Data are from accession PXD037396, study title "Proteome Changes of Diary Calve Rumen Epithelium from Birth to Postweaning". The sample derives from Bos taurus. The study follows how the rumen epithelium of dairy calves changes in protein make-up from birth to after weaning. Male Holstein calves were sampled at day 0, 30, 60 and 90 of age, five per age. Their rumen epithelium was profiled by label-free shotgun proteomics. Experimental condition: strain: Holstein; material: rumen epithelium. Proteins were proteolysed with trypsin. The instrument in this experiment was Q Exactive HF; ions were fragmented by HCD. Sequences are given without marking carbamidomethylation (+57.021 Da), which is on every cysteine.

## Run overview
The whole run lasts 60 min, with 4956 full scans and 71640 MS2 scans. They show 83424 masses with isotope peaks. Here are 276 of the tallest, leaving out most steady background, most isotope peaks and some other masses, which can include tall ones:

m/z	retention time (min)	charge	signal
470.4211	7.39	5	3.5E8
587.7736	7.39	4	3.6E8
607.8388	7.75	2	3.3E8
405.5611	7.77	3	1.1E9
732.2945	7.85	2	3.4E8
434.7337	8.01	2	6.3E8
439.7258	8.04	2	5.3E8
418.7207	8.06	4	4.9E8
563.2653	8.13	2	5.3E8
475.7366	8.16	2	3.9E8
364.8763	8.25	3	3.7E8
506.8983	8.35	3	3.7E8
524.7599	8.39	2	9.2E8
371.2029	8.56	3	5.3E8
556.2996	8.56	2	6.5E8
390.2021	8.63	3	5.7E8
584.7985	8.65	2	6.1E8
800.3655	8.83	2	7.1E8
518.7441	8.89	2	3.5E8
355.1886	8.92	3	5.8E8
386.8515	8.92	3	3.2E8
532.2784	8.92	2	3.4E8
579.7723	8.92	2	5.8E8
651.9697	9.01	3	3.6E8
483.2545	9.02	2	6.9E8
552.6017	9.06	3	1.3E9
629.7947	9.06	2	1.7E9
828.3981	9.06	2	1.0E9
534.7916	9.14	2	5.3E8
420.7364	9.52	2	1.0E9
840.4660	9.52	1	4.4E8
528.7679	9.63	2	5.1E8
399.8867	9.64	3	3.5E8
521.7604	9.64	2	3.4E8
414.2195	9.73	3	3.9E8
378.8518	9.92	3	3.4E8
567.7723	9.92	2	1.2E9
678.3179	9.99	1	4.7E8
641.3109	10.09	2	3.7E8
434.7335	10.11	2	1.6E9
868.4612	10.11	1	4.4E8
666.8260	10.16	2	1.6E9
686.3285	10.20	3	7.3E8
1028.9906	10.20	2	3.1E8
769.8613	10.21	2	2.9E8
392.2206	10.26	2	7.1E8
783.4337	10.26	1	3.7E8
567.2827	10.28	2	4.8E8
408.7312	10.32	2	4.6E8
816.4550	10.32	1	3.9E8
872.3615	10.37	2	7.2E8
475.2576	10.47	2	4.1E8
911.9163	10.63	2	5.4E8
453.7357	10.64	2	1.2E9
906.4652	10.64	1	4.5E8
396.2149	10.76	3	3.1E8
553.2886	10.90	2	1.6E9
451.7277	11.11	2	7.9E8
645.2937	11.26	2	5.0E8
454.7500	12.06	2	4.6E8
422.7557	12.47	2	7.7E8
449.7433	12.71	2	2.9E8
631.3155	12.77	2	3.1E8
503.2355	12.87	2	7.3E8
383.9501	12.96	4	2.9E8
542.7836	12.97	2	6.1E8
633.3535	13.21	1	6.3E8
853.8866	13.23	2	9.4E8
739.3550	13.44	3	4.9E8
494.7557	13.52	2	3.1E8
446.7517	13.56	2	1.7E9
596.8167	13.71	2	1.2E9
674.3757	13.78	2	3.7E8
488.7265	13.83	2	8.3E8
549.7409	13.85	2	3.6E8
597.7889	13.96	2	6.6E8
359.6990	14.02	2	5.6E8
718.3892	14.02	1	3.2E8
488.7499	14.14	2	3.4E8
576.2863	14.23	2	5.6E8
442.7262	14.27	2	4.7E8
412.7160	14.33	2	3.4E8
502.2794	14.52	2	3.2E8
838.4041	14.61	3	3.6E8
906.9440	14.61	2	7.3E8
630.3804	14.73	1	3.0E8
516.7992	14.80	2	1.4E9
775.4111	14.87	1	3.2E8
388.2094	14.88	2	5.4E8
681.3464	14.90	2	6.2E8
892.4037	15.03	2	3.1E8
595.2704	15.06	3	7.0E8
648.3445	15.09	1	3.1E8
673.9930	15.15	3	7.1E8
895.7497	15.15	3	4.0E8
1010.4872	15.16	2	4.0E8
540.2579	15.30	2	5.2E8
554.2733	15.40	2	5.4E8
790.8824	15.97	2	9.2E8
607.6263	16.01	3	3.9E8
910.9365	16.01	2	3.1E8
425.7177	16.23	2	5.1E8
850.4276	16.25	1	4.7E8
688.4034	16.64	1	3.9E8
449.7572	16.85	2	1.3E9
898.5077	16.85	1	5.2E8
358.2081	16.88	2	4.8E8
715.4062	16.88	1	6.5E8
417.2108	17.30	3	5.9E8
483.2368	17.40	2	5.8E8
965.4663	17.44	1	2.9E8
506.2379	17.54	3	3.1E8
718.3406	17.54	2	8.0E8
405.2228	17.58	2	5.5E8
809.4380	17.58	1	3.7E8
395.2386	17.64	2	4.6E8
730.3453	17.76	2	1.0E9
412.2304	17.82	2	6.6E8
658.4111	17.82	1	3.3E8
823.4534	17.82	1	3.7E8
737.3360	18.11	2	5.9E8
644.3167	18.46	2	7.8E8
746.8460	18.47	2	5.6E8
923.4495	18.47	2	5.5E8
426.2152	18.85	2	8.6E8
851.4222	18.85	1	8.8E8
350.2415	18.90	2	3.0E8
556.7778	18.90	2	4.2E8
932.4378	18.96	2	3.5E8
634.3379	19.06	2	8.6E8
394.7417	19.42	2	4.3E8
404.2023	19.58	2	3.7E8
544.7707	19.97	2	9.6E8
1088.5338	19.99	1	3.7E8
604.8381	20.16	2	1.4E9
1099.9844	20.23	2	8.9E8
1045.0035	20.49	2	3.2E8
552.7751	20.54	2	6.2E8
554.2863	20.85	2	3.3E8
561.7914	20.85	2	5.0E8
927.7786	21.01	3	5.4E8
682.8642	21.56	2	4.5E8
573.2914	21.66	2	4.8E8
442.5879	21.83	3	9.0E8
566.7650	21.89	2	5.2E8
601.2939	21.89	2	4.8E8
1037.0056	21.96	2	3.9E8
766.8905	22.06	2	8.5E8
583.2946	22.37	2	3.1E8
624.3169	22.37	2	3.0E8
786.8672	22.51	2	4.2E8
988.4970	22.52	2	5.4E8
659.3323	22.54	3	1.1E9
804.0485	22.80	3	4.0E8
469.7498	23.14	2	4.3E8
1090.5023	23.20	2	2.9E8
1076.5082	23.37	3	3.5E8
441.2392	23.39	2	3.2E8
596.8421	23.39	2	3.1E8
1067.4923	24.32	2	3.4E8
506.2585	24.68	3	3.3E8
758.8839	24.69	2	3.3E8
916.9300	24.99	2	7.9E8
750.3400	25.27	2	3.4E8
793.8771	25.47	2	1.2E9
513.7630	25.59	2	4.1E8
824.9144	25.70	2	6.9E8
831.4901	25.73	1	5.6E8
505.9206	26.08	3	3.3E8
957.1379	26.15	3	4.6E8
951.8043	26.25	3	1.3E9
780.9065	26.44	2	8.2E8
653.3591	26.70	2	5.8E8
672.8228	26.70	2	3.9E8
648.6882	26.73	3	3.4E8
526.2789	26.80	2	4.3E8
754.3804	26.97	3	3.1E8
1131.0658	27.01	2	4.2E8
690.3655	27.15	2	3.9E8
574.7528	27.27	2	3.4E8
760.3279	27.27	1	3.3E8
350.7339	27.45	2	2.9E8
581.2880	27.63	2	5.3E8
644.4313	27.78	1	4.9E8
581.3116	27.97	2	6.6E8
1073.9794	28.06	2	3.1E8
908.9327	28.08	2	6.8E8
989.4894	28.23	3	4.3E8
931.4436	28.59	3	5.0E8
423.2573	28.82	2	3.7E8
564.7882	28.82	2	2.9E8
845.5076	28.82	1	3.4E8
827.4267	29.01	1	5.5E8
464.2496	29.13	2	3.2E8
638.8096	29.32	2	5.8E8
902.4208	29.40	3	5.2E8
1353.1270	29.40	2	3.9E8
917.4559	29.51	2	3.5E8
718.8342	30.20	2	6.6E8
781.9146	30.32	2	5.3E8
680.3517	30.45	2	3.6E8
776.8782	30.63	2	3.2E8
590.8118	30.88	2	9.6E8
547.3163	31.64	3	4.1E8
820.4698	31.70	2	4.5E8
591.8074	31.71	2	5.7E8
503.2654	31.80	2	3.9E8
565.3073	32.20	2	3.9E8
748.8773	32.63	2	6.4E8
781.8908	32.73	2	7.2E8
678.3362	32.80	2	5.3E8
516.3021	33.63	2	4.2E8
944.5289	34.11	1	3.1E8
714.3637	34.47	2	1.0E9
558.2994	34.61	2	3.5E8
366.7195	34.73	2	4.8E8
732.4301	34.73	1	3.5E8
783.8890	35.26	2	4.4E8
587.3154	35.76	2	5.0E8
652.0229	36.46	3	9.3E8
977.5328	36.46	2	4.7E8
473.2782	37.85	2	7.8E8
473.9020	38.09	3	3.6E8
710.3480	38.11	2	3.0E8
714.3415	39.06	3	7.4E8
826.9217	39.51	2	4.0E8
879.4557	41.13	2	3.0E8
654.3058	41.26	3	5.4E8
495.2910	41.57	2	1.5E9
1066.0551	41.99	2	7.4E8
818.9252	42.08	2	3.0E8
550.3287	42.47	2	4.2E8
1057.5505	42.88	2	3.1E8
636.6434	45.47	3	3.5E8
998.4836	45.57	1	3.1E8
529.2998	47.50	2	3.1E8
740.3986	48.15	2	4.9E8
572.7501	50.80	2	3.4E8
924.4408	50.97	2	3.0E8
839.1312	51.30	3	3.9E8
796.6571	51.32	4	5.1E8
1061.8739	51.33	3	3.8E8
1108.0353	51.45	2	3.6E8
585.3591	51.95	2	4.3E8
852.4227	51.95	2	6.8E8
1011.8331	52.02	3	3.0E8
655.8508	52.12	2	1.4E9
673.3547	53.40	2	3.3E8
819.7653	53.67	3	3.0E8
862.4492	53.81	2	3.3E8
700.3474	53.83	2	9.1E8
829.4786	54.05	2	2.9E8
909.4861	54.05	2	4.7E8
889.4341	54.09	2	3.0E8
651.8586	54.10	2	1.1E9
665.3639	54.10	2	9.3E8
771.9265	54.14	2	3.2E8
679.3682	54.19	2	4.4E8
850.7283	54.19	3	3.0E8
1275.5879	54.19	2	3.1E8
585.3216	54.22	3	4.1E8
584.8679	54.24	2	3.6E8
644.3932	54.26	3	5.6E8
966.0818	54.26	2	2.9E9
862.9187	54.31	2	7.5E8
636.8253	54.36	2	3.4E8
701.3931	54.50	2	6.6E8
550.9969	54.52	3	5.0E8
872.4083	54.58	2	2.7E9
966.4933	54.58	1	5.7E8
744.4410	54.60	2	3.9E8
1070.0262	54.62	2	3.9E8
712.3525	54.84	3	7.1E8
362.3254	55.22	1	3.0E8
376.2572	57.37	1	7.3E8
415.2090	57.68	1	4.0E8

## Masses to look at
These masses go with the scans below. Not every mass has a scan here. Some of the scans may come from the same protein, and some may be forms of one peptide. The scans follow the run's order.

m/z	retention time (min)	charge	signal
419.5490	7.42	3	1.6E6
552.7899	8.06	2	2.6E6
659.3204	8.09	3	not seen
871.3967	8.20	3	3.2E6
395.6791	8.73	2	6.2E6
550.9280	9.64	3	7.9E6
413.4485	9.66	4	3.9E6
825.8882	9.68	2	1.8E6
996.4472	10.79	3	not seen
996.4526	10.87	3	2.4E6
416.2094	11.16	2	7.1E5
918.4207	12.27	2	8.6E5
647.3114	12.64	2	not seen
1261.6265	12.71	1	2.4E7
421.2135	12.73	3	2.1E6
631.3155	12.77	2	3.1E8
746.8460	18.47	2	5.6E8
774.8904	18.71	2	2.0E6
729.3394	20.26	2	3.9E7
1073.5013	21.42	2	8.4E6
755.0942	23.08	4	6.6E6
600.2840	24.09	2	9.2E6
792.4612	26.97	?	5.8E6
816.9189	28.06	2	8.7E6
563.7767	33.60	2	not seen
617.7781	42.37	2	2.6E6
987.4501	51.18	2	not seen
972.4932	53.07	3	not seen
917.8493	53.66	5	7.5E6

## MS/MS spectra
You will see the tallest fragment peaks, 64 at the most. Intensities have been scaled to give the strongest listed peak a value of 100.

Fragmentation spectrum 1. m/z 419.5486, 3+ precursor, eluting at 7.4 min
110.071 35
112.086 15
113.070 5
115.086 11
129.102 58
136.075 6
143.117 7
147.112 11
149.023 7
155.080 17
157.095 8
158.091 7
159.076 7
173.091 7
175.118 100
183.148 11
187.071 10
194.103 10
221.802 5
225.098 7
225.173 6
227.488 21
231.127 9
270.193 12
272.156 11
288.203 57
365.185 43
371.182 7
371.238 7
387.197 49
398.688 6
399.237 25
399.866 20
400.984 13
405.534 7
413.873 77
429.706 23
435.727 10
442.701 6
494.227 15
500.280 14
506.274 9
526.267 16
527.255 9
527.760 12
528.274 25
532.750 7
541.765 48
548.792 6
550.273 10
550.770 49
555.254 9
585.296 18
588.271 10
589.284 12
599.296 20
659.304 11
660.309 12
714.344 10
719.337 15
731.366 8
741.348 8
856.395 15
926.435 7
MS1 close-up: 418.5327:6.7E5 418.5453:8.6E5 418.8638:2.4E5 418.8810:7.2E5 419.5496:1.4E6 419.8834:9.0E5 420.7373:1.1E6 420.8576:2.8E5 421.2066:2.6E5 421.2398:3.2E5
Possible identities:
  RIEEGERPDR	firm
Annotation: 175.12 [y1]; 413.87 [precursor-NH3^3]; 387.20 [y3]; 550.77 [y9^2]; 541.77 [b9^2]; 365.19 [y6^2]; 399.24 [b3]; 528.27 [b4]; 429.71 [y7^2]; 585.30 [b5]; 526.27 [y4-NH3]; 494.23 [y8^2]; 112.09 [imm R-NH3]; 500.28 [a4]; 270.19 [b2]; 272.16 [y4^2]; 187.07 [internal EG]; 714.34 [b6]; 194.10 [y3^2]; 435.73 [b7^2]; 158.09 [y1-NH3]; 371.24 [a3]; 159.08 [internal EG-CO]

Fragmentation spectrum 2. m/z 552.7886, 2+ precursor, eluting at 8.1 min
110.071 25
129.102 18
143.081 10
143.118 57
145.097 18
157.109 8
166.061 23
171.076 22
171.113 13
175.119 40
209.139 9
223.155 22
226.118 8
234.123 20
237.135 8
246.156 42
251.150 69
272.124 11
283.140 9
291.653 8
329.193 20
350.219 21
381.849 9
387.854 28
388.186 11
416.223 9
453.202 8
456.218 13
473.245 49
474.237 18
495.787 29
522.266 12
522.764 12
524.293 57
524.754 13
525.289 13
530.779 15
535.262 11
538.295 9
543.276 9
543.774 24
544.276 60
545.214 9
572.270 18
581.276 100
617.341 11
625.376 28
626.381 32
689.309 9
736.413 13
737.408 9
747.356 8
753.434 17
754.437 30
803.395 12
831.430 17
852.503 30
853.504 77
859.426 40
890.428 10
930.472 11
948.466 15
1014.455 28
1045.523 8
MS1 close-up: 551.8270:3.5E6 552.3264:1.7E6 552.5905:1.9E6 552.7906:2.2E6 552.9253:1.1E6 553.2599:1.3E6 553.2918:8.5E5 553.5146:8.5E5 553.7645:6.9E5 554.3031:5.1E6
Possible identities:
  RGTGTGLSEAR	good
Annotation: 544.28 [precursor-NH3^2]; 473.25 [b5]; 246.16 [y2]; 175.12 [y1]; 859.43 [b9]; 831.43 [a9]; 948.47 [y10]; 456.22 [b5-NH3]; 157.11 [y1-H2O]
Further peaks fit a co-eluting peptide: LHVQPQRPK/2 at m/z 551.83, with 251.15 [b2]; 350.22 [b3]; 625.38 [y5]; 753.43 [y6]; 852.50 [y7]

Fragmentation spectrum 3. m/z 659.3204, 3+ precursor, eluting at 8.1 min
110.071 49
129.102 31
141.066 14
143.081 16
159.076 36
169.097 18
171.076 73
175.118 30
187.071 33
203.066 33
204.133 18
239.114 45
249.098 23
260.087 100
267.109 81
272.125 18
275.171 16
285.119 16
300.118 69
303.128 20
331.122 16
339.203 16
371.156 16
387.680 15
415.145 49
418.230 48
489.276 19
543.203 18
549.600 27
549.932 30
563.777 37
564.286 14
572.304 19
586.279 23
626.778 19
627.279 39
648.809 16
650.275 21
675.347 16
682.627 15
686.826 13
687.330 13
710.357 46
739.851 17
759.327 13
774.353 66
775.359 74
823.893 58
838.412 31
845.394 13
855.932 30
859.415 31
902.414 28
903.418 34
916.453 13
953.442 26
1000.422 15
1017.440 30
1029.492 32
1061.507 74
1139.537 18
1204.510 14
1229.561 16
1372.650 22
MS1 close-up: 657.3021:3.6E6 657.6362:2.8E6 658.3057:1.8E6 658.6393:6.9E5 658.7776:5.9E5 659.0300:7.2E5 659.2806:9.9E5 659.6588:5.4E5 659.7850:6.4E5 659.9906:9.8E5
Possible identities:
  GEPGAVGQPGPP(+15.99)GPSGEEGKR	tentative
Annotation: 563.78 [y11^2]; 159.08 [a2]; 187.07 [b2]; 1029.49 [y10]; 175.12 [y1]; 489.28 [y4]; 916.45 [y9]

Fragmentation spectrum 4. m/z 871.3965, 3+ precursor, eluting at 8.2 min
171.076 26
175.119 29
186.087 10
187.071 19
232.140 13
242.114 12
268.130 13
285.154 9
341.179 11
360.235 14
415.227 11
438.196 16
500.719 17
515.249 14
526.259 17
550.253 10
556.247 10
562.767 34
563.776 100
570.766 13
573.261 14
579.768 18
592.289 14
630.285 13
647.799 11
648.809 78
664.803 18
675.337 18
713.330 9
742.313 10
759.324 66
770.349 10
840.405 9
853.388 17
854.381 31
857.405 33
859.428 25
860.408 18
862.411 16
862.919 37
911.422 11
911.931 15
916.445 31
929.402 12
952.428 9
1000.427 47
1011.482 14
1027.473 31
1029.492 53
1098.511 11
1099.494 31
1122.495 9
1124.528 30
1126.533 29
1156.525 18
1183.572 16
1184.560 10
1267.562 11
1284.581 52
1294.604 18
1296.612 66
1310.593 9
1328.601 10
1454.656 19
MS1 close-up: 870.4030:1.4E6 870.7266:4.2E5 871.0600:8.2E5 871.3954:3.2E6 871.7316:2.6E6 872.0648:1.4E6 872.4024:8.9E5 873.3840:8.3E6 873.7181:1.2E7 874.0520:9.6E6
Possible identities: not identified

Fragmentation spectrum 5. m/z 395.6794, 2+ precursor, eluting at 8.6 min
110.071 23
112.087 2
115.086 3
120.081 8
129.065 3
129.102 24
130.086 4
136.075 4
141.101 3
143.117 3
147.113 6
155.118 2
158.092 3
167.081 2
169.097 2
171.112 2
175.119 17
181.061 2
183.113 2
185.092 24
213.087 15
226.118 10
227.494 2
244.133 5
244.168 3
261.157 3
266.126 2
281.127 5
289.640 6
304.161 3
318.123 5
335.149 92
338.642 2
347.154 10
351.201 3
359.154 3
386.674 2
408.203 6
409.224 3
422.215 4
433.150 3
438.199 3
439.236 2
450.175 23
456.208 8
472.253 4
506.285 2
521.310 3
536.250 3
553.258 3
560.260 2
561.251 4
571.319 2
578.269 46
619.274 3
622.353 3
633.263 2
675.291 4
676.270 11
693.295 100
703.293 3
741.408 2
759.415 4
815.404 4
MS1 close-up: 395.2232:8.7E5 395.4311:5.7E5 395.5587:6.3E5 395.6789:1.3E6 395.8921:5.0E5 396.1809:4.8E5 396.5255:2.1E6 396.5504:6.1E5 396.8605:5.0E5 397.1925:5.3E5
Possible identities:
  AASEPCR	good
Annotation: 335.15 [y2]; 175.12 [y1]; 456.21 [b5]; 318.12 [y2-NH3]; 281.13 [y4^2]; 561.25 [y4]; 158.09 [y1-NH3]; 115.09 [a2]; 438.20 [b5-H2O]; 359.15 [b4]; 386.67 [precursor-H2O^2]; 112.09 [imm R-NH3]
Further peaks fit a co-eluting peptide: KAPQHTAVGFK/3 at m/z 395.22, with 147.11 [y1]; 351.20 [y3]; 521.31 [y5]; 622.35 [y6]; 759.42 [y7]

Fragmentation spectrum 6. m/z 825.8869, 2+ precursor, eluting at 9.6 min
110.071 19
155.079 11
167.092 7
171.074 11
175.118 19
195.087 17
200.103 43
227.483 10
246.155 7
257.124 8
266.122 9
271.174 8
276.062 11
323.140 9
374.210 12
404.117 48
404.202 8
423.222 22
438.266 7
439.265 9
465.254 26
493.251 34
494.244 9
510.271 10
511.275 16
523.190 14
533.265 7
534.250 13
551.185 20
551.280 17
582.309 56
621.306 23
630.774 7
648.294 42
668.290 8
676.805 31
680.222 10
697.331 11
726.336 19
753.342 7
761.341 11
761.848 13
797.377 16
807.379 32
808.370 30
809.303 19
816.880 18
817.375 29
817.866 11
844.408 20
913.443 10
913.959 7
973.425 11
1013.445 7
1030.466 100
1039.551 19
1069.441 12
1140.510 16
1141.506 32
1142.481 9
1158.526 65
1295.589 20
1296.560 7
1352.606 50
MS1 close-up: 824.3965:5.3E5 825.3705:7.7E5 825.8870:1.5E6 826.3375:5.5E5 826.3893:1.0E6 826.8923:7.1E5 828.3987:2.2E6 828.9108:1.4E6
Possible identities:
  GAAVGHQGEFDAHQAR	firm
Annotation: 1030.47 [y9]; 1158.53 [y10]; 582.31 [y5]; 1352.61 [y12]; 200.10 [b3]; 648.29 [y11^2]; 493.25 [b6]; 1141.51 [y10-NH3]; 807.38 [b9]; 676.81 [y12^2]; 817.38 [precursor-NH3^2]; 465.25 [a6]; 621.31 [b7]; 844.41 [y7]; 1295.59 [y11]; 110.07 [imm H]; 175.12 [y1]; 726.34 [y13^2]; 816.88 [precursor-H2O^2]; 195.09 [internal GH]; 797.38 [y15^2]; 1140.51 [b12]; 511.28 [y4]; 761.85 [y14^2]; 374.21 [y3]; 697.33 [y6]; 494.24 [y4-NH3]; 266.12 [internal HQ]; 668.29 [y12-NH3^2]; 167.09 [internal GH-CO]; 1013.45 [y9-NH3]; 753.34 [y14-NH3^2]; 630.77 [b13-NH3^2]; 246.16 [y2]

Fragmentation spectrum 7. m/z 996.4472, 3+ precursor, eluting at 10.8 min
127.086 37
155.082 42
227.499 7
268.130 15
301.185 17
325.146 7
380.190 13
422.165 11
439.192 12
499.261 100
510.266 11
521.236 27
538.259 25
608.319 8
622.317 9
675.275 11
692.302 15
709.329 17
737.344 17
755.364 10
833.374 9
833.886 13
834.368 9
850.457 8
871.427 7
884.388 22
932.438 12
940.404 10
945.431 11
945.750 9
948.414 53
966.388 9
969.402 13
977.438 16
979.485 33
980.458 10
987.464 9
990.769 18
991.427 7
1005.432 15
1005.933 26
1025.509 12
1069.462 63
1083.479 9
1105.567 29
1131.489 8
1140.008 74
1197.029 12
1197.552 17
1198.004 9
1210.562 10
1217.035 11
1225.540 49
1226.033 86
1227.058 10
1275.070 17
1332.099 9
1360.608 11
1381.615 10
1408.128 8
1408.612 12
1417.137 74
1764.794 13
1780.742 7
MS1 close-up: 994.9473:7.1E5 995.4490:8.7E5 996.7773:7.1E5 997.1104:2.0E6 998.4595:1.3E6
Possible identities:
  GPP(+15.99)GNVGNP(+15.99)GVNGAP(+15.99)GEAGRDGNP(+15.99)GNDGPP(+15.99)GR	speculative
Annotation: 499.26 [y5]; 1226.03 [y26^2 M+1]; 1140.01 [y24^2]; 1417.14 [y30^2]; 1069.46 [y11]; 948.41 [y20^2]; 1225.54 [y26^2]; 155.08 [b2]; 127.09 [a2]; 521.24 [b6-NH3]; 1005.93 [y21^2 M+1]; 538.26 [b6]; 884.39 [y18^2]; 990.77 [precursor-NH3^3]; 709.33 [b8]; 1275.07 [y27^2]; 977.44 [y31^3]; 1005.43 [y21^2]; 268.13 [b3]; 692.30 [b8-NH3]; 439.19 [b5]; 1197.03 [y25^2]; 1408.61 [y30-NH3^2]; 1360.61 [y29^2]; 510.27 [a6]; 422.17 [b5-NH3]; 1217.04 [y26-NH3^2]; 1332.10 [y28^2]; 1083.48 [y23^2]; 1131.49 [y24-NH3^2]; 1408.13 [y30-H2O^2]; 325.15 [b4]

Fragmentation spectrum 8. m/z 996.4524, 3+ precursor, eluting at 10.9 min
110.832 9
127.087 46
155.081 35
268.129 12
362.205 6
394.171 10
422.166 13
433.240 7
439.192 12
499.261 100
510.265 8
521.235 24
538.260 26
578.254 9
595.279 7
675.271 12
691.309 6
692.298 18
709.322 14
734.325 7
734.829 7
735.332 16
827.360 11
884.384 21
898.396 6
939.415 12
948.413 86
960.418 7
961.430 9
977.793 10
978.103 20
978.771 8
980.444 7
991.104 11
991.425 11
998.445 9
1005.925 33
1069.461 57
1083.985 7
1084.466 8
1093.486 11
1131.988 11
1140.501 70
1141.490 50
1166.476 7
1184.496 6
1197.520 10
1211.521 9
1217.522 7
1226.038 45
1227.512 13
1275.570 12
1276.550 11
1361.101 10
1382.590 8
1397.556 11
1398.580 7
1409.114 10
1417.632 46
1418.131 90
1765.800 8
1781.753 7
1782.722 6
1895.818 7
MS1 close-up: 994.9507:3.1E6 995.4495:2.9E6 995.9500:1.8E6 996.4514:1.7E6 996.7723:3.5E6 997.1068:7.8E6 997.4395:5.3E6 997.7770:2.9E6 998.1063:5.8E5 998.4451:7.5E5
Possible identities:
  GPP(+15.99)GNVGNP(+15.99)GVNGAP(+15.99)GEAGRDGNP(+15.99)GNDGPP(+15.99)GR	speculative
Annotation: 499.26 [y5]; 948.41 [y20^2]; 1069.46 [y11]; 127.09 [a2]; 155.08 [b2]; 538.26 [b6]; 521.24 [b6-NH3]; 884.38 [y18^2]; 692.30 [b8-NH3]; 709.32 [b8]; 422.17 [b5-NH3]; 939.42 [y20-H2O^2]; 439.19 [b5]; 268.13 [b3]; 1093.49 [b24-NH3^2]; 578.25 [b7-NH3]; 961.43 [b11-NH3]; 510.27 [a6]; 734.83 [y15^2]; 1895.82 [y20]; 1398.58 [b31-NH3^2]; 1166.48 [y12-H2O]; 595.28 [b7]; 691.31 [b8-H2O]; 898.40 [y9]; 1184.50 [y12]

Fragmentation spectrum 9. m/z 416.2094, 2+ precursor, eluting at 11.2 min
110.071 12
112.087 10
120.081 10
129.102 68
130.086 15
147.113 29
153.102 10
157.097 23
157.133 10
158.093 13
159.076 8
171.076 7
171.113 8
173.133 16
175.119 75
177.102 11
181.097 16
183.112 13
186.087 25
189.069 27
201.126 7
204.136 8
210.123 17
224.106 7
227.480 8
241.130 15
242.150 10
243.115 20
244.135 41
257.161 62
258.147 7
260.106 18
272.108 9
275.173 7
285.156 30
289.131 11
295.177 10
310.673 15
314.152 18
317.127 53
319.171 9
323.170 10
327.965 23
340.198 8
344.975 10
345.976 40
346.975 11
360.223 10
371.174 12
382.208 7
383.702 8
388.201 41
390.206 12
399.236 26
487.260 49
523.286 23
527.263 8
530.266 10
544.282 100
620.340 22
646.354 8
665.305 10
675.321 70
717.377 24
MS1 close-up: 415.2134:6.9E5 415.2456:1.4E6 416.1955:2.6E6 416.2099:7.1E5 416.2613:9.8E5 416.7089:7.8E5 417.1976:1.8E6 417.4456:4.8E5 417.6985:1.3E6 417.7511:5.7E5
Possible identities:
  GVMGPAGSR	firm
Annotation: 544.28 [y6]; 175.12 [y1]; 675.32 [y7]; 129.10 [a2]; 487.26 [y5]; 244.14 [y5^2]; 157.10 [b2]; 158.09 [y1-NH3]; 390.21 [y4]; 112.09 [imm R-NH3]; 319.17 [y3]

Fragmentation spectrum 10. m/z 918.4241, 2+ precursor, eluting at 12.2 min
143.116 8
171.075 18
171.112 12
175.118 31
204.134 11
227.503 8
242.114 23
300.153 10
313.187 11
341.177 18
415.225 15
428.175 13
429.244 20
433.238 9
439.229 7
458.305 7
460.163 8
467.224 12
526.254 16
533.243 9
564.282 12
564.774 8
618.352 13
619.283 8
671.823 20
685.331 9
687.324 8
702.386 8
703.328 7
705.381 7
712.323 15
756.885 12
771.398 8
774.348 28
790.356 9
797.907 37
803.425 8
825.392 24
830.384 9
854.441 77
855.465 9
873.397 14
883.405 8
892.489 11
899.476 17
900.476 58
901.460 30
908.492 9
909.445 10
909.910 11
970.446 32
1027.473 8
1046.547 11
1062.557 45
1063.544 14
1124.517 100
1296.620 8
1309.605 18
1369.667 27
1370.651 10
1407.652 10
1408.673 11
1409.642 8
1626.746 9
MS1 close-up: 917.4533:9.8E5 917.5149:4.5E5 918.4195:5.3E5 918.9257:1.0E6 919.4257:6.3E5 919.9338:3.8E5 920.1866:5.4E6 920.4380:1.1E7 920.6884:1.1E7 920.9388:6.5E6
Possible identities:
  GEP(+15.99)GAVGQPGPP(+15.99)GPSGEEGK	tentative
Annotation: 1124.52 [y12]; 970.45 [y10]; 825.39 [y18^2]; 242.11 [internal P(+15.99)GA]; 1309.61 [y14]; 712.32 [b8]; 873.40 [y9]; 428.18 [b5]; 204.13 [y2]; 1408.67 [y15]; 909.91 [precursor-NH3^2]; 1027.47 [y11]; 703.33 [y7]

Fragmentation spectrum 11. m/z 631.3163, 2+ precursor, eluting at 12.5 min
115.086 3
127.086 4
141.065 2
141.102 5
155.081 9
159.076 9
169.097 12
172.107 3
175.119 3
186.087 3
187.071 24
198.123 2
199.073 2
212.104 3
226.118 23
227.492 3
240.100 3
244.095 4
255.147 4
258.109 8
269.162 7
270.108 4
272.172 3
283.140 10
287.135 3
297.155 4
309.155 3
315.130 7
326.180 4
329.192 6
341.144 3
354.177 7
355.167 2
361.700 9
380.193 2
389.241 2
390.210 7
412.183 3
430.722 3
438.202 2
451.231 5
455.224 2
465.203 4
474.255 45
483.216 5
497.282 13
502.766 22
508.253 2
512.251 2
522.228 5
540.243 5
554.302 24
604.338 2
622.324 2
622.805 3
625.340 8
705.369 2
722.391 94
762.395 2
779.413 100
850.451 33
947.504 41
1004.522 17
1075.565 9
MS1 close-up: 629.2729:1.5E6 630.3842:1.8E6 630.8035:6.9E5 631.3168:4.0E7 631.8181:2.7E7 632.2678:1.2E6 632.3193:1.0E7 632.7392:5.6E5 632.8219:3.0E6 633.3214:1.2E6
Possible identities:
  GEAGPAGPAGPAGPR	firm
Annotation: 779.41 [y9]; 722.39 [y8]; 474.26 [y11^2]; 947.50 [y11]; 850.45 [y10]; 187.07 [b2]; 554.30 [y6]; 226.12 [internal AGP]; 502.77 [y12^2]; 1004.52 [y12]; 497.28 [y5]; 169.10 [internal PA]; 283.14 [internal GPAG]; 361.70 [y8^2]; 159.08 [a2]; 155.08 [internal GP]; 1075.57 [y13]; 258.11 [b3]; 625.34 [y7]; 390.21 [y9^2]; 315.13 [b4]; 329.19 [y3]; 483.22 [b6]; 540.24 [b7]; 451.23 [internal PAGPAG]; 522.23 [b7-H2O]; 141.10 [internal PA-CO]; 297.16 [internal AGPA]; 465.20 [b6-H2O]; 127.09 [internal GP-CO]; 255.15 [y2-NH3]; 412.18 [b5]; 272.17 [y2]; 287.14 [a4]; 175.12 [y1]; 622.81 [precursor-NH3^2]; 240.10 [b3-H2O]; 455.22 [a6]; 705.37 [y8-NH3]; 762.40 [y9-NH3]

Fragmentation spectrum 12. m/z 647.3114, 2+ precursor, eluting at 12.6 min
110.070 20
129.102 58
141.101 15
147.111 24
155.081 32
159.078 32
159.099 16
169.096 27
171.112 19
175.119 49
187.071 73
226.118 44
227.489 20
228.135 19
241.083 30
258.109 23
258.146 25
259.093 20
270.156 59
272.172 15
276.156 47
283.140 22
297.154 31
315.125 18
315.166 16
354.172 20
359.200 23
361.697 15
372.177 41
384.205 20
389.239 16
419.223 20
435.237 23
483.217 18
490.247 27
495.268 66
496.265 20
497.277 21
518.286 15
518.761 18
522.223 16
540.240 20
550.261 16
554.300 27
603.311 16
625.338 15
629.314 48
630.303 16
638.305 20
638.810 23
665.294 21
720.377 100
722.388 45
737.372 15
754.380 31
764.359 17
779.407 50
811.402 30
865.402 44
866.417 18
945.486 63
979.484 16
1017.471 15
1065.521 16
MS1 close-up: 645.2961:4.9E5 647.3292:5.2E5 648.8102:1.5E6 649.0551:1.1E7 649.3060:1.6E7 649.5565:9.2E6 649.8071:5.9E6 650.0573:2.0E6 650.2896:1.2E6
Possible identities:
  GEAGPAGP(+15.99)AGP(+15.99)AGPR	speculative
  GEAGPAGP(+15.99)AGPAGP(+15.99)R	speculative
  GEAGPAGPAGP(+15.99)AGP(+15.99)R	speculative
The fragments leave the site open.
Annotation, taking the likeliest candidate: 187.07 [b2]; 175.12 [y1]; 226.12 [internal AGP]; 865.40 [y10-NH3]; 159.08 [a2]; 297.15 [internal AGPA]; 754.38 [y8]; 811.40 [y9]; 490.25 [y11^2]; 638.81 [precursor-NH3^2]; 258.11 [b3]; 283.14 [internal GPAG]; 540.24 [b7]; 638.31 [precursor-H2O^2]; 315.13 [b4]; 483.22 [b6]; 518.76 [y12^2]; 522.22 [b7-H2O]; 979.48 [y11]; 272.17 [y2]

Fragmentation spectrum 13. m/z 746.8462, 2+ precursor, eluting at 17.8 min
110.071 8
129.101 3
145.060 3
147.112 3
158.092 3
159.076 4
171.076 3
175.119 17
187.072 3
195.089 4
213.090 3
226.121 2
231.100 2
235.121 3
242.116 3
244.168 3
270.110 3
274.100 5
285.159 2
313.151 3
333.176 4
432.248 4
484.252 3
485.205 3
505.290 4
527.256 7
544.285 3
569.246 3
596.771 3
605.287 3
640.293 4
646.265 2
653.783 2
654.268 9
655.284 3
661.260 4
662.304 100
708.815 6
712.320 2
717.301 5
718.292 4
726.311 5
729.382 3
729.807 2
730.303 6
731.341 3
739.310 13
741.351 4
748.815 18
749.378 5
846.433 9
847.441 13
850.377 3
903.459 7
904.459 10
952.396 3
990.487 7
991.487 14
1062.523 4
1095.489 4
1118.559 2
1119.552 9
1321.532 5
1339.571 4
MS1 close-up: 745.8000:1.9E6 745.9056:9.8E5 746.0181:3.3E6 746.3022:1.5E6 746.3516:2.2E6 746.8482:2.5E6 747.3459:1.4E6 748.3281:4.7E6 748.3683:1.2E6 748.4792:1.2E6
Possible identities:
  SGETGASGPP(+15.99)GFVGEK	tentative
Annotation: 846.43 [y8]; 990.49 [y10]; 903.46 [y9]; 726.31 [b9-H2O]; 749.38 [y7]; 274.10 [b3]; 333.18 [y3]; 432.25 [y4]; 147.11 [y1]; 145.06 [b2]; 485.21 [b6-H2O]; 129.10 [y1-H2O]; 1118.56 [y12]

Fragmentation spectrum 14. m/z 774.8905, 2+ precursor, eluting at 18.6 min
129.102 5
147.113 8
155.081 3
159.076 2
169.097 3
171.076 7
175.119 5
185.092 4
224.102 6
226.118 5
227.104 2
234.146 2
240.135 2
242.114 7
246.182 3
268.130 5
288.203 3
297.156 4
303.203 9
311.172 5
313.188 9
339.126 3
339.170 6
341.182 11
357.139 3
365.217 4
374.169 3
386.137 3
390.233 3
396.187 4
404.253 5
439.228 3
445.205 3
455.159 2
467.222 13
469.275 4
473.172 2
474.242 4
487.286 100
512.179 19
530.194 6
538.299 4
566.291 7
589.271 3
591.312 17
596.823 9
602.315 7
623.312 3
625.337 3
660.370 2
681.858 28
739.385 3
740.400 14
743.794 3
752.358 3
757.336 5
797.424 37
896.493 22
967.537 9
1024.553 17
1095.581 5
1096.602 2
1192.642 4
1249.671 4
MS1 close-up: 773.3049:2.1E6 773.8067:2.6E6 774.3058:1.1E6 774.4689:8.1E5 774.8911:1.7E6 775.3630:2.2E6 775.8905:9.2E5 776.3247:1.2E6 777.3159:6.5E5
Possible identities:
  GEP(+15.99)GPAGAVGP(+15.99)AGAVGPR	speculative
  GEP(+15.99)GPAGAVGPAGAVGP(+15.99)R	speculative
The fragments leave the site open.
Annotation, taking the likeliest candidate: 797.42 [y9]; 681.86 [y16^2]; 896.49 [y10]; 1024.55 [y12]; 740.40 [y8]; 467.22 [internal P(+15.99)GPAGA]; 341.18 [internal AVGP(+15.99)]; 596.82 [y14^2]; 967.54 [y11]; 242.11 [internal GP(+15.99)A]; 226.12 [internal GPA]; 1095.58 [y13]; 175.12 [y1]; 268.13 [internal P(+15.99)GP]; 297.16 [internal PAGA]; 396.19 [internal P(+15.99)GPAG]; 1192.64 [y14]; 1249.67 [y15]; 339.13 [b4-H2O]; 625.34 [y15^2]; 357.14 [b4]; 752.36 [b9]; 159.08 [a2]

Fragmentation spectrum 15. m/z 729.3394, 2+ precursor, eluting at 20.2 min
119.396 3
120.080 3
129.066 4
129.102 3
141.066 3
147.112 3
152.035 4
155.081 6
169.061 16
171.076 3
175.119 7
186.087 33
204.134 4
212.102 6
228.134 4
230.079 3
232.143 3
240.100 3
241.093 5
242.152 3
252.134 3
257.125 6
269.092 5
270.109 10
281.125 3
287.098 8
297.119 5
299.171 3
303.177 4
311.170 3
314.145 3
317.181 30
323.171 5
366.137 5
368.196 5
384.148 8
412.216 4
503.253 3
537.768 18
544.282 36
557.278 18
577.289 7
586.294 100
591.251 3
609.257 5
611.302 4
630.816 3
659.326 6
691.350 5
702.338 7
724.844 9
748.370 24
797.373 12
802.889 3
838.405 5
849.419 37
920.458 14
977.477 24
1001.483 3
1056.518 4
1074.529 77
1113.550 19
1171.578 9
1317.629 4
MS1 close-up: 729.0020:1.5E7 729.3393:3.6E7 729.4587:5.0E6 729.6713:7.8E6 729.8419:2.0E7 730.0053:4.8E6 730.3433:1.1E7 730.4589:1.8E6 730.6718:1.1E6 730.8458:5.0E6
Possible identities:
  GDGGPPGATGFP(+15.99)GAAGR	fair
Annotation: 586.29 [y13^2]; 1074.53 [y12]; 849.42 [y9]; 544.28 [y6]; 977.48 [y11]; 748.37 [y8]; 537.77 [y12^2]; 920.46 [y10]; 1171.58 [y13]; 287.10 [b4]; 384.15 [b5]; 175.12 [y1]; 577.29 [y13-H2O^2]; 257.13 [internal GAAG]; 155.08 [internal GP]; 212.10 [internal GGP]; 691.35 [y7]; 366.14 [b5-H2O]; 323.17 [internal PPGA]; 609.26 [b8]; 129.07 [internal GA]; 303.18 [y3]; 1056.52 [y12-H2O]; 252.13 [internal GPP]; 232.14 [y2]; 120.08 [imm F]; 230.08 [b3]; 171.08 [internal P(+15.99)G]; 591.25 [b8-H2O]

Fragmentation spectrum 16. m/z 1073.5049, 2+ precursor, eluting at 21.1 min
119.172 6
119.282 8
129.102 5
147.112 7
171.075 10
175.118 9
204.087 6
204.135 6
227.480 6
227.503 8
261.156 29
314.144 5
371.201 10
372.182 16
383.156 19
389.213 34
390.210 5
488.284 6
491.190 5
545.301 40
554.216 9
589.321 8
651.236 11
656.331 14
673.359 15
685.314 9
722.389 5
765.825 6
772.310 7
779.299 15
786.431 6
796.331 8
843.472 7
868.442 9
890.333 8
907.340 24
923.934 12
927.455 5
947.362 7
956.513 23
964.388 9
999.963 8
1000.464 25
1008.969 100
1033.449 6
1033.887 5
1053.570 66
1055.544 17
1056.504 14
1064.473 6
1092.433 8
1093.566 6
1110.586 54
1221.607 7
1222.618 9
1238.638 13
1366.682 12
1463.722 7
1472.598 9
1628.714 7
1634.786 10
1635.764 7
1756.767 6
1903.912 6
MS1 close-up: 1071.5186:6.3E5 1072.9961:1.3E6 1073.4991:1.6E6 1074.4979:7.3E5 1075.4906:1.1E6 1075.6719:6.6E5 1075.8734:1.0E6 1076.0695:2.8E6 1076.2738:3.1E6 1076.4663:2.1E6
Possible identities:
  GAPGPDGNNGAQGPP(+15.99)GLQGVQGGK	good
Annotation: 1053.57 [y11]; 1110.59 [y12]; 545.30 [y6]; 389.21 [y4]; 261.16 [y3]; 1000.46 [y22-H2O^2]; 956.51 [y10]; 372.18 [y4-NH3]; 673.36 [y7]; 656.33 [y7-NH3]; 1238.64 [y13]; 923.93 [y20-NH3^2]; 1366.68 [y15]; 1634.79 [y18-NH3]; 171.08 [internal P(+15.99)G]; 371.20 [y4-H2O]; 1222.62 [y13-NH3 M+1]; 147.11 [y1]; 843.47 [y9]; 1463.72 [y16-NH3]; 1221.61 [y13-NH3]; 204.14 [y2]; 488.28 [y5]; 1093.57 [y12-NH3]; 1903.91 [y21-NH3]; 314.14 [internal GAQG]; 129.10 [y1-H2O]

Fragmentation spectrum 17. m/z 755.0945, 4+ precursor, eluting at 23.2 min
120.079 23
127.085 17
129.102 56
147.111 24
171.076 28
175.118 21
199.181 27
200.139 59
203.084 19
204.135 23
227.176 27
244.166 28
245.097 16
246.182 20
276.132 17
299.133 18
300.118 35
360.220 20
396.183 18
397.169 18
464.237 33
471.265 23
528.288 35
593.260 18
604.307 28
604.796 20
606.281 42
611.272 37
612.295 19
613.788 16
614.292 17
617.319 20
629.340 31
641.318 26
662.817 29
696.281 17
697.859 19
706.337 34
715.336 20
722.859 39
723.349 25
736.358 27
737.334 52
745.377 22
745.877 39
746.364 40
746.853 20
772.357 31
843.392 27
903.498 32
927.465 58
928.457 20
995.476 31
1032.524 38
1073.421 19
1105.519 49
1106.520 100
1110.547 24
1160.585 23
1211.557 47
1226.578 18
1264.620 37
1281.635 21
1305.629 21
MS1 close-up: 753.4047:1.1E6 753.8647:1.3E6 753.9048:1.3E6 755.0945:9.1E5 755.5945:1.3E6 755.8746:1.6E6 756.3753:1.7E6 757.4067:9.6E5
Possible identities:
  GPP(+15.99)GASGAP(+15.99)GPQGFQGPP(+15.99)GEP(+15.99)GEP(+15.99)GQTGPAGAR	speculative
  GP(+15.99)PGASGAP(+15.99)GPQGFQGPP(+15.99)GEP(+15.99)GEP(+15.99)GQTGPAGAR	speculative
The fragments leave the site open.
Annotation, taking the likeliest candidate: 927.47 [y10]; 611.27 [b8]; 528.29 [y6]; 464.24 [y10^2]; 629.34 [y7]; 120.08 [imm F]; 471.27 [y5]; 175.12 [y1]; 604.80 [y13-H2O^2]; 1226.58 [y13]; 396.18 [b5]; 593.26 [b8-H2O]; 614.29 [y13^2 M+1]; 127.09 [a2]; 613.79 [y13^2]

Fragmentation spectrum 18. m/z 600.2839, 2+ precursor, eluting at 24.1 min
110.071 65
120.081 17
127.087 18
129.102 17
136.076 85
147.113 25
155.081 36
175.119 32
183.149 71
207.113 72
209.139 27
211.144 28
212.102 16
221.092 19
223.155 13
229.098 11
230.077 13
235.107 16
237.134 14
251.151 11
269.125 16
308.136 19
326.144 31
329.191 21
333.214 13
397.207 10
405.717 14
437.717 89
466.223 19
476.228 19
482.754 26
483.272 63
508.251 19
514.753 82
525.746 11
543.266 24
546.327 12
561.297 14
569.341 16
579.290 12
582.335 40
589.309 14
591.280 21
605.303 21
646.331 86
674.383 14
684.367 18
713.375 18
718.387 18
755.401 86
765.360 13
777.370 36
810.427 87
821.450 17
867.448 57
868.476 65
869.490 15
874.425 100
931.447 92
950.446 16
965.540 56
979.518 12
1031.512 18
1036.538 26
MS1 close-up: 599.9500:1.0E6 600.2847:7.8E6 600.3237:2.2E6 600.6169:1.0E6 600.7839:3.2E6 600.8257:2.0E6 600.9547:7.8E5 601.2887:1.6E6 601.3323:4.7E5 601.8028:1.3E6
Possible identities:
  GGGPGPMGLM(+15.99)GPR	firm
Annotation: 874.43 [y8]; 931.45 [y9]; 437.72 [y8^2]; 810.43 [y8-CH4SO]; 646.33 [y6]; 514.75 [y10^2]; 867.45 [y9-CH4SO]; 582.34 [y6-CH4SO]; 777.37 [y7]; 175.12 [y1]; 326.14 [b5]; 482.75 [y10-CH4SO^2]; 543.27 [y11^2]; 591.28 [precursor-H2O^2]; 329.19 [y3]; 308.14 [b5-H2O]; 476.23 [y4]; 466.22 [y9^2]; 713.38 [y7-CH4SO]; 269.13 [b4]; 212.10 [internal GGP]; 589.31 [y5]; 405.72 [y8-CH4SO^2]
Further peaks fit a co-eluting peptide: AYPLADAHLTK/2 at m/z 600.32, with 147.11 [y1]; 235.11 [b2]; 569.34 [y5]; 684.37 [y6]; 755.40 [y7]; 965.54 [y9]

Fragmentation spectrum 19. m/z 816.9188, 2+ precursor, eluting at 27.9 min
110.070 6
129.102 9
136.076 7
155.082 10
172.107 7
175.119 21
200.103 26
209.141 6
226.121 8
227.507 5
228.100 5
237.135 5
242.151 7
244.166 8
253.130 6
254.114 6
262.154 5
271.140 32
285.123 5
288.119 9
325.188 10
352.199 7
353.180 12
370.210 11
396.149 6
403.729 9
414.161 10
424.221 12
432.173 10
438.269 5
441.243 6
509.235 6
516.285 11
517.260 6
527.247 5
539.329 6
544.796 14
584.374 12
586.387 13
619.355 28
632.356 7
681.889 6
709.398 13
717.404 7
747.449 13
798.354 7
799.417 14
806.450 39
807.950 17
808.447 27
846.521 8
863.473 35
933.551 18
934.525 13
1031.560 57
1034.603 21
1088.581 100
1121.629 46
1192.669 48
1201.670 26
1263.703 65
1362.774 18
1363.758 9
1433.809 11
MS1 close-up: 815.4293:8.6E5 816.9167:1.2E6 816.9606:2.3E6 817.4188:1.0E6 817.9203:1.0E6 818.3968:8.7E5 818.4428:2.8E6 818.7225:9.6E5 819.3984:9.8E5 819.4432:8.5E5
Possible identities:
  GSTGEIGPAGPP(+15.99)GPPGLR	fair
  GSTGEIGPAGPPGPP(+15.99)GLR	speculative
The fragments leave the site open.
Annotation, taking the likeliest candidate: 1088.58 [y12]; 1031.56 [y11]; 806.45 [y8]; 863.47 [y9]; 1201.67 [y13]; 175.12 [y1]; 544.80 [y12^2]; 709.40 [y7]; 516.29 [y11^2]; 414.16 [b5-H2O]; 432.17 [b5]; 288.12 [internal TGE]; 226.12 [internal GPA]; 539.33 [y5]; 527.25 [b6-H2O]; 228.10 [b3-H2O]

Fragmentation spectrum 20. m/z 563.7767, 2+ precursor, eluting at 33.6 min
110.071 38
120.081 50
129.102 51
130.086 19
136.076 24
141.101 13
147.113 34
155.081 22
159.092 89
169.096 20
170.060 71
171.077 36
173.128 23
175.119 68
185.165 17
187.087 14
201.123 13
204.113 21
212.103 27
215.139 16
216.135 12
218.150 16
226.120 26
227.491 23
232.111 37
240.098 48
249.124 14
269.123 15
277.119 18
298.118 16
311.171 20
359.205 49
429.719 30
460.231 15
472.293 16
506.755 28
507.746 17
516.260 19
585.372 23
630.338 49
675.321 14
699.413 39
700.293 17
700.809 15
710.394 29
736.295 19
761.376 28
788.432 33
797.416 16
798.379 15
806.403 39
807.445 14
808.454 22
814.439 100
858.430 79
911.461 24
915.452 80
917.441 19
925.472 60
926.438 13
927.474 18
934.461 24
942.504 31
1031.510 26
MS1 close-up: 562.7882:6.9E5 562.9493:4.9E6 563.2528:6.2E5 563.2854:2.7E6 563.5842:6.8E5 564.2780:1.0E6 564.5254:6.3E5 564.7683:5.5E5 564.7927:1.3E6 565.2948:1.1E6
Against scan 18, this peptide measures about 73.01 Da lighter. Shared peaks include that scan's y1. Shifted by that mass, divided by the ion's charge: scan 18's y9 to 858.43 (y8 here), y9^2 to 429.72 (y8^2 here), y11^2 to 506.76 (y10^2 here).
Possible identities:
  GGPGPMGLMGPR	firm
Annotation: 915.45 [y9]; 858.43 [y8]; 175.12 [y1]; 630.34 [y6]; 429.72 [y8^2]; 761.38 [y7]; 506.76 [y10^2]; 212.10 [b3]; 269.12 [b4]; 460.23 [y4]

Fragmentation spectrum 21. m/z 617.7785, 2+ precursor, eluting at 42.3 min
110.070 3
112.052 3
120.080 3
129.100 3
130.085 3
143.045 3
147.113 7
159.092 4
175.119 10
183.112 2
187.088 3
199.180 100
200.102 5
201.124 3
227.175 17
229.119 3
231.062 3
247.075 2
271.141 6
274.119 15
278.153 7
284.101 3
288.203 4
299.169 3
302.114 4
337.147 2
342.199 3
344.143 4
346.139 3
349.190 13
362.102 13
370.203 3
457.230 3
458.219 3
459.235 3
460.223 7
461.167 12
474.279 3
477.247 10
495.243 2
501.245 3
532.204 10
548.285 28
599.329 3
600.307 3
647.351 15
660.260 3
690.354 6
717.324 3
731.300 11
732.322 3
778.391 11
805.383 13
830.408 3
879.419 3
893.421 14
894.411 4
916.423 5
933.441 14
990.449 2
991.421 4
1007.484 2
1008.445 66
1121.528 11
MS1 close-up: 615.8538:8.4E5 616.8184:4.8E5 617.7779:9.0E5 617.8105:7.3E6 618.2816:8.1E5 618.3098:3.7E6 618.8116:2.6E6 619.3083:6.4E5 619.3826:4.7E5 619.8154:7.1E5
Possible identities: unidentified
Part of the spectrum fits: LIDDMVAQAMK/2 at m/z 617.81, with 147.11 [y1]; 227.18 [b2]; 278.15 [y2]; 349.19 [y3]; 457.23 [b4]; 477.25 [y4]; 548.29 [y5]; 647.35 [y6]; 778.39 [y7]; 893.42 [y8]; 1008.45 [y9]; 1121.53 [y10]

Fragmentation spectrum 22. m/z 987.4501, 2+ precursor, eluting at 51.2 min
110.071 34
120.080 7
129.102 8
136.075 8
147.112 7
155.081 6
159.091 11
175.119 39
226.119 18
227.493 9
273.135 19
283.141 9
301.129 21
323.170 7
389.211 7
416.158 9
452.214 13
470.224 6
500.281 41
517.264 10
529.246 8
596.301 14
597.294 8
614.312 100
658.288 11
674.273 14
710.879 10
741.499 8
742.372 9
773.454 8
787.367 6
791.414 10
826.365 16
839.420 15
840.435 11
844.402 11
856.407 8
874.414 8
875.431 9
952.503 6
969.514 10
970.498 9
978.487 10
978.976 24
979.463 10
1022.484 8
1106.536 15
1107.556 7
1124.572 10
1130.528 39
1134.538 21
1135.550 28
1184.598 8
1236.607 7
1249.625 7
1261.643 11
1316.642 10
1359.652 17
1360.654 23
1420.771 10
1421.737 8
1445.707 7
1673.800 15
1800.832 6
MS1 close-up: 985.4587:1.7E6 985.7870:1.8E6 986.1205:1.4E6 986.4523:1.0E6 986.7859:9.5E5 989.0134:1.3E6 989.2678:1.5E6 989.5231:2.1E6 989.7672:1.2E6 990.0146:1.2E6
Possible identities:
  HYDLESVPMTWDPIDR	good
Annotation: 500.28 [y4]; 175.12 [y1]; 1130.53 [y9]; 110.07 [imm H]; 301.13 [b2]; 273.14 [a2]; 826.37 [b7-H2O]; 1673.80 [y14]; 658.29 [b5]; 159.09 [imm W]; 1316.64 [y11]; 416.16 [b3]; 136.08 [imm Y]; 597.29 [y5-H2O]; 529.25 [b4]

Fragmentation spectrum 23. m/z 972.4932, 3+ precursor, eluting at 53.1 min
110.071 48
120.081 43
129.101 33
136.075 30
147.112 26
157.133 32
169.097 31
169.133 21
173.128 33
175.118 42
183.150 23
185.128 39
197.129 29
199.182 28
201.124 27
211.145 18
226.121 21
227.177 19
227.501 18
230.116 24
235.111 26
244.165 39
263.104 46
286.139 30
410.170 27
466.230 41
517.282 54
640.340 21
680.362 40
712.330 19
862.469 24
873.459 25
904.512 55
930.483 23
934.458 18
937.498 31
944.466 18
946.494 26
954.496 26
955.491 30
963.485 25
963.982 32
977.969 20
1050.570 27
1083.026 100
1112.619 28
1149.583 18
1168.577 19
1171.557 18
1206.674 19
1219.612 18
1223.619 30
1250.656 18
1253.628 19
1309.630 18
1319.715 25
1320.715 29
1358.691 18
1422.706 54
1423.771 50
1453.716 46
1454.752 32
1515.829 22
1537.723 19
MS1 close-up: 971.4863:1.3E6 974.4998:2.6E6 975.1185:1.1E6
Possible identities:
  ALLGDPALPLSGPMEPHGSALESLQCVR	good
Annotation: 1083.03 [y20^2]; 1422.71 [y27^2]; 110.07 [imm H]; 1453.72 [y13]; 175.12 [y1]; 185.13 [b2]; 157.13 [a2]; 1223.62 [y23^2]; 286.14 [internal LGD]; 977.97 [y18^2]; 1309.63 [y25^2]; 1219.61 [y11]; 934.46 [y17^2]

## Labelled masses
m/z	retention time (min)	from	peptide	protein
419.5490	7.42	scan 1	RIEEGERPDR	MOV10
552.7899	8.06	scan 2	RGTGTGLSEAR	ERMP1
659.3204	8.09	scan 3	GEPGAVGQPGPP(+15.99)GPSGEEGKR (only a guess)	COL1A2, if the peptide is right
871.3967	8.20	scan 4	unknown	-
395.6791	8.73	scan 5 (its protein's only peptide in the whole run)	AASEPCR	CDH3 (rests on one peptide)
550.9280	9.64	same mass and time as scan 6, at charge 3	GAAVGHQGEFDAHQAR	ERMP1
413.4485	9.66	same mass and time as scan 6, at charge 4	GAAVGHQGEFDAHQAR	ERMP1
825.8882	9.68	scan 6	GAAVGHQGEFDAHQAR	ERMP1
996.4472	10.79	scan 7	GPP(+15.99)GNVGNP(+15.99)GVNGAP(+15.99)GEAGRDGNP(+15.99)GNDGPP(+15.99)GR (only a guess)	COL1A2, if the peptide is right
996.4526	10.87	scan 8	GPP(+15.99)GNVGNP(+15.99)GVNGAP(+15.99)GEAGRDGNP(+15.99)GNDGPP(+15.99)GR (only a guess)	COL1A2, if the peptide is right
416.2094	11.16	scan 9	GVMGPAGSR	COL1A2
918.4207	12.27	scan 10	GEP(+15.99)GAVGQPGPP(+15.99)GPSGEEGK (only a guess)	COL1A2, if the peptide is right
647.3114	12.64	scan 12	GEAGPAGP(+15.99)AGP(+15.99)AGPR (only a guess)	COL1A2, if the peptide is right
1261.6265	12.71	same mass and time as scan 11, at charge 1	GEAGPAGPAGPAGPR	COL1A2
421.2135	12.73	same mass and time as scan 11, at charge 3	GEAGPAGPAGPAGPR	COL1A2
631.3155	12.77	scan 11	GEAGPAGPAGPAGPR	COL1A2
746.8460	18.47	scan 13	SGETGASGPP(+15.99)GFVGEK (only a guess)	COL1A2, if the peptide is right
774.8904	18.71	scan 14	GEP(+15.99)GPAGAVGP(+15.99)AGAVGPR (only a guess)	COL1A2, if the peptide is right
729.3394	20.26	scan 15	GDGGPPGATGFP(+15.99)GAAGR (uncertain)	COL1A2, if the peptide is right
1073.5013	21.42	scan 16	GAPGPDGNNGAQGPP(+15.99)GLQGVQGGK	COL1A2
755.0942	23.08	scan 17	GPP(+15.99)GASGAP(+15.99)GPQGFQGPP(+15.99)GEP(+15.99)GEP(+15.99)GQTGPAGAR (only a guess)	COL1A2, if the peptide is right
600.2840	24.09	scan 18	GGGPGPMGLM(+15.99)GPR	COL1A2
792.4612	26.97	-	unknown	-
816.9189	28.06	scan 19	GSTGEIGPAGPP(+15.99)GPPGLR (uncertain)	COL1A2, if the peptide is right
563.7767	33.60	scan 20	GGPGPMGLMGPR	COL1A2
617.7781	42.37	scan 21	unknown	-
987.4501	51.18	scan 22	HYDLESVPMTWDPIDR	MOV10
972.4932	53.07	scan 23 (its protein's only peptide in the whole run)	ALLGDPALPLSGPMEPHGSALESLQCVR	HDAC10 (rests on one peptide)
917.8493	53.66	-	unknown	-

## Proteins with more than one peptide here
- Scans 1 and 22: 2 peptides of Putative helicase MOV-10 (MOV10, Q0V8H6). These scans cover residues 270-279 and 357-372 of its 1003 residues.
- Scans 2 and 6: 2 peptides of Endoplasmic reticulum metallopeptidase 1 (ERMP1, F1MI95). These scans cover residues 65-75 and 102-117 of its 908 residues.
- Scans 9, 11, 16, 18 and 20: 5 peptides of Collagen alpha-2(I) chain (COL1A2, P02465). These scans cover residues 85-97, 413-421, 518-541 and 692-706 of its 1364 residues. Scans 3, 7, 8, 10, 12, 13, 14, 15, 17 and 19 may belong here too.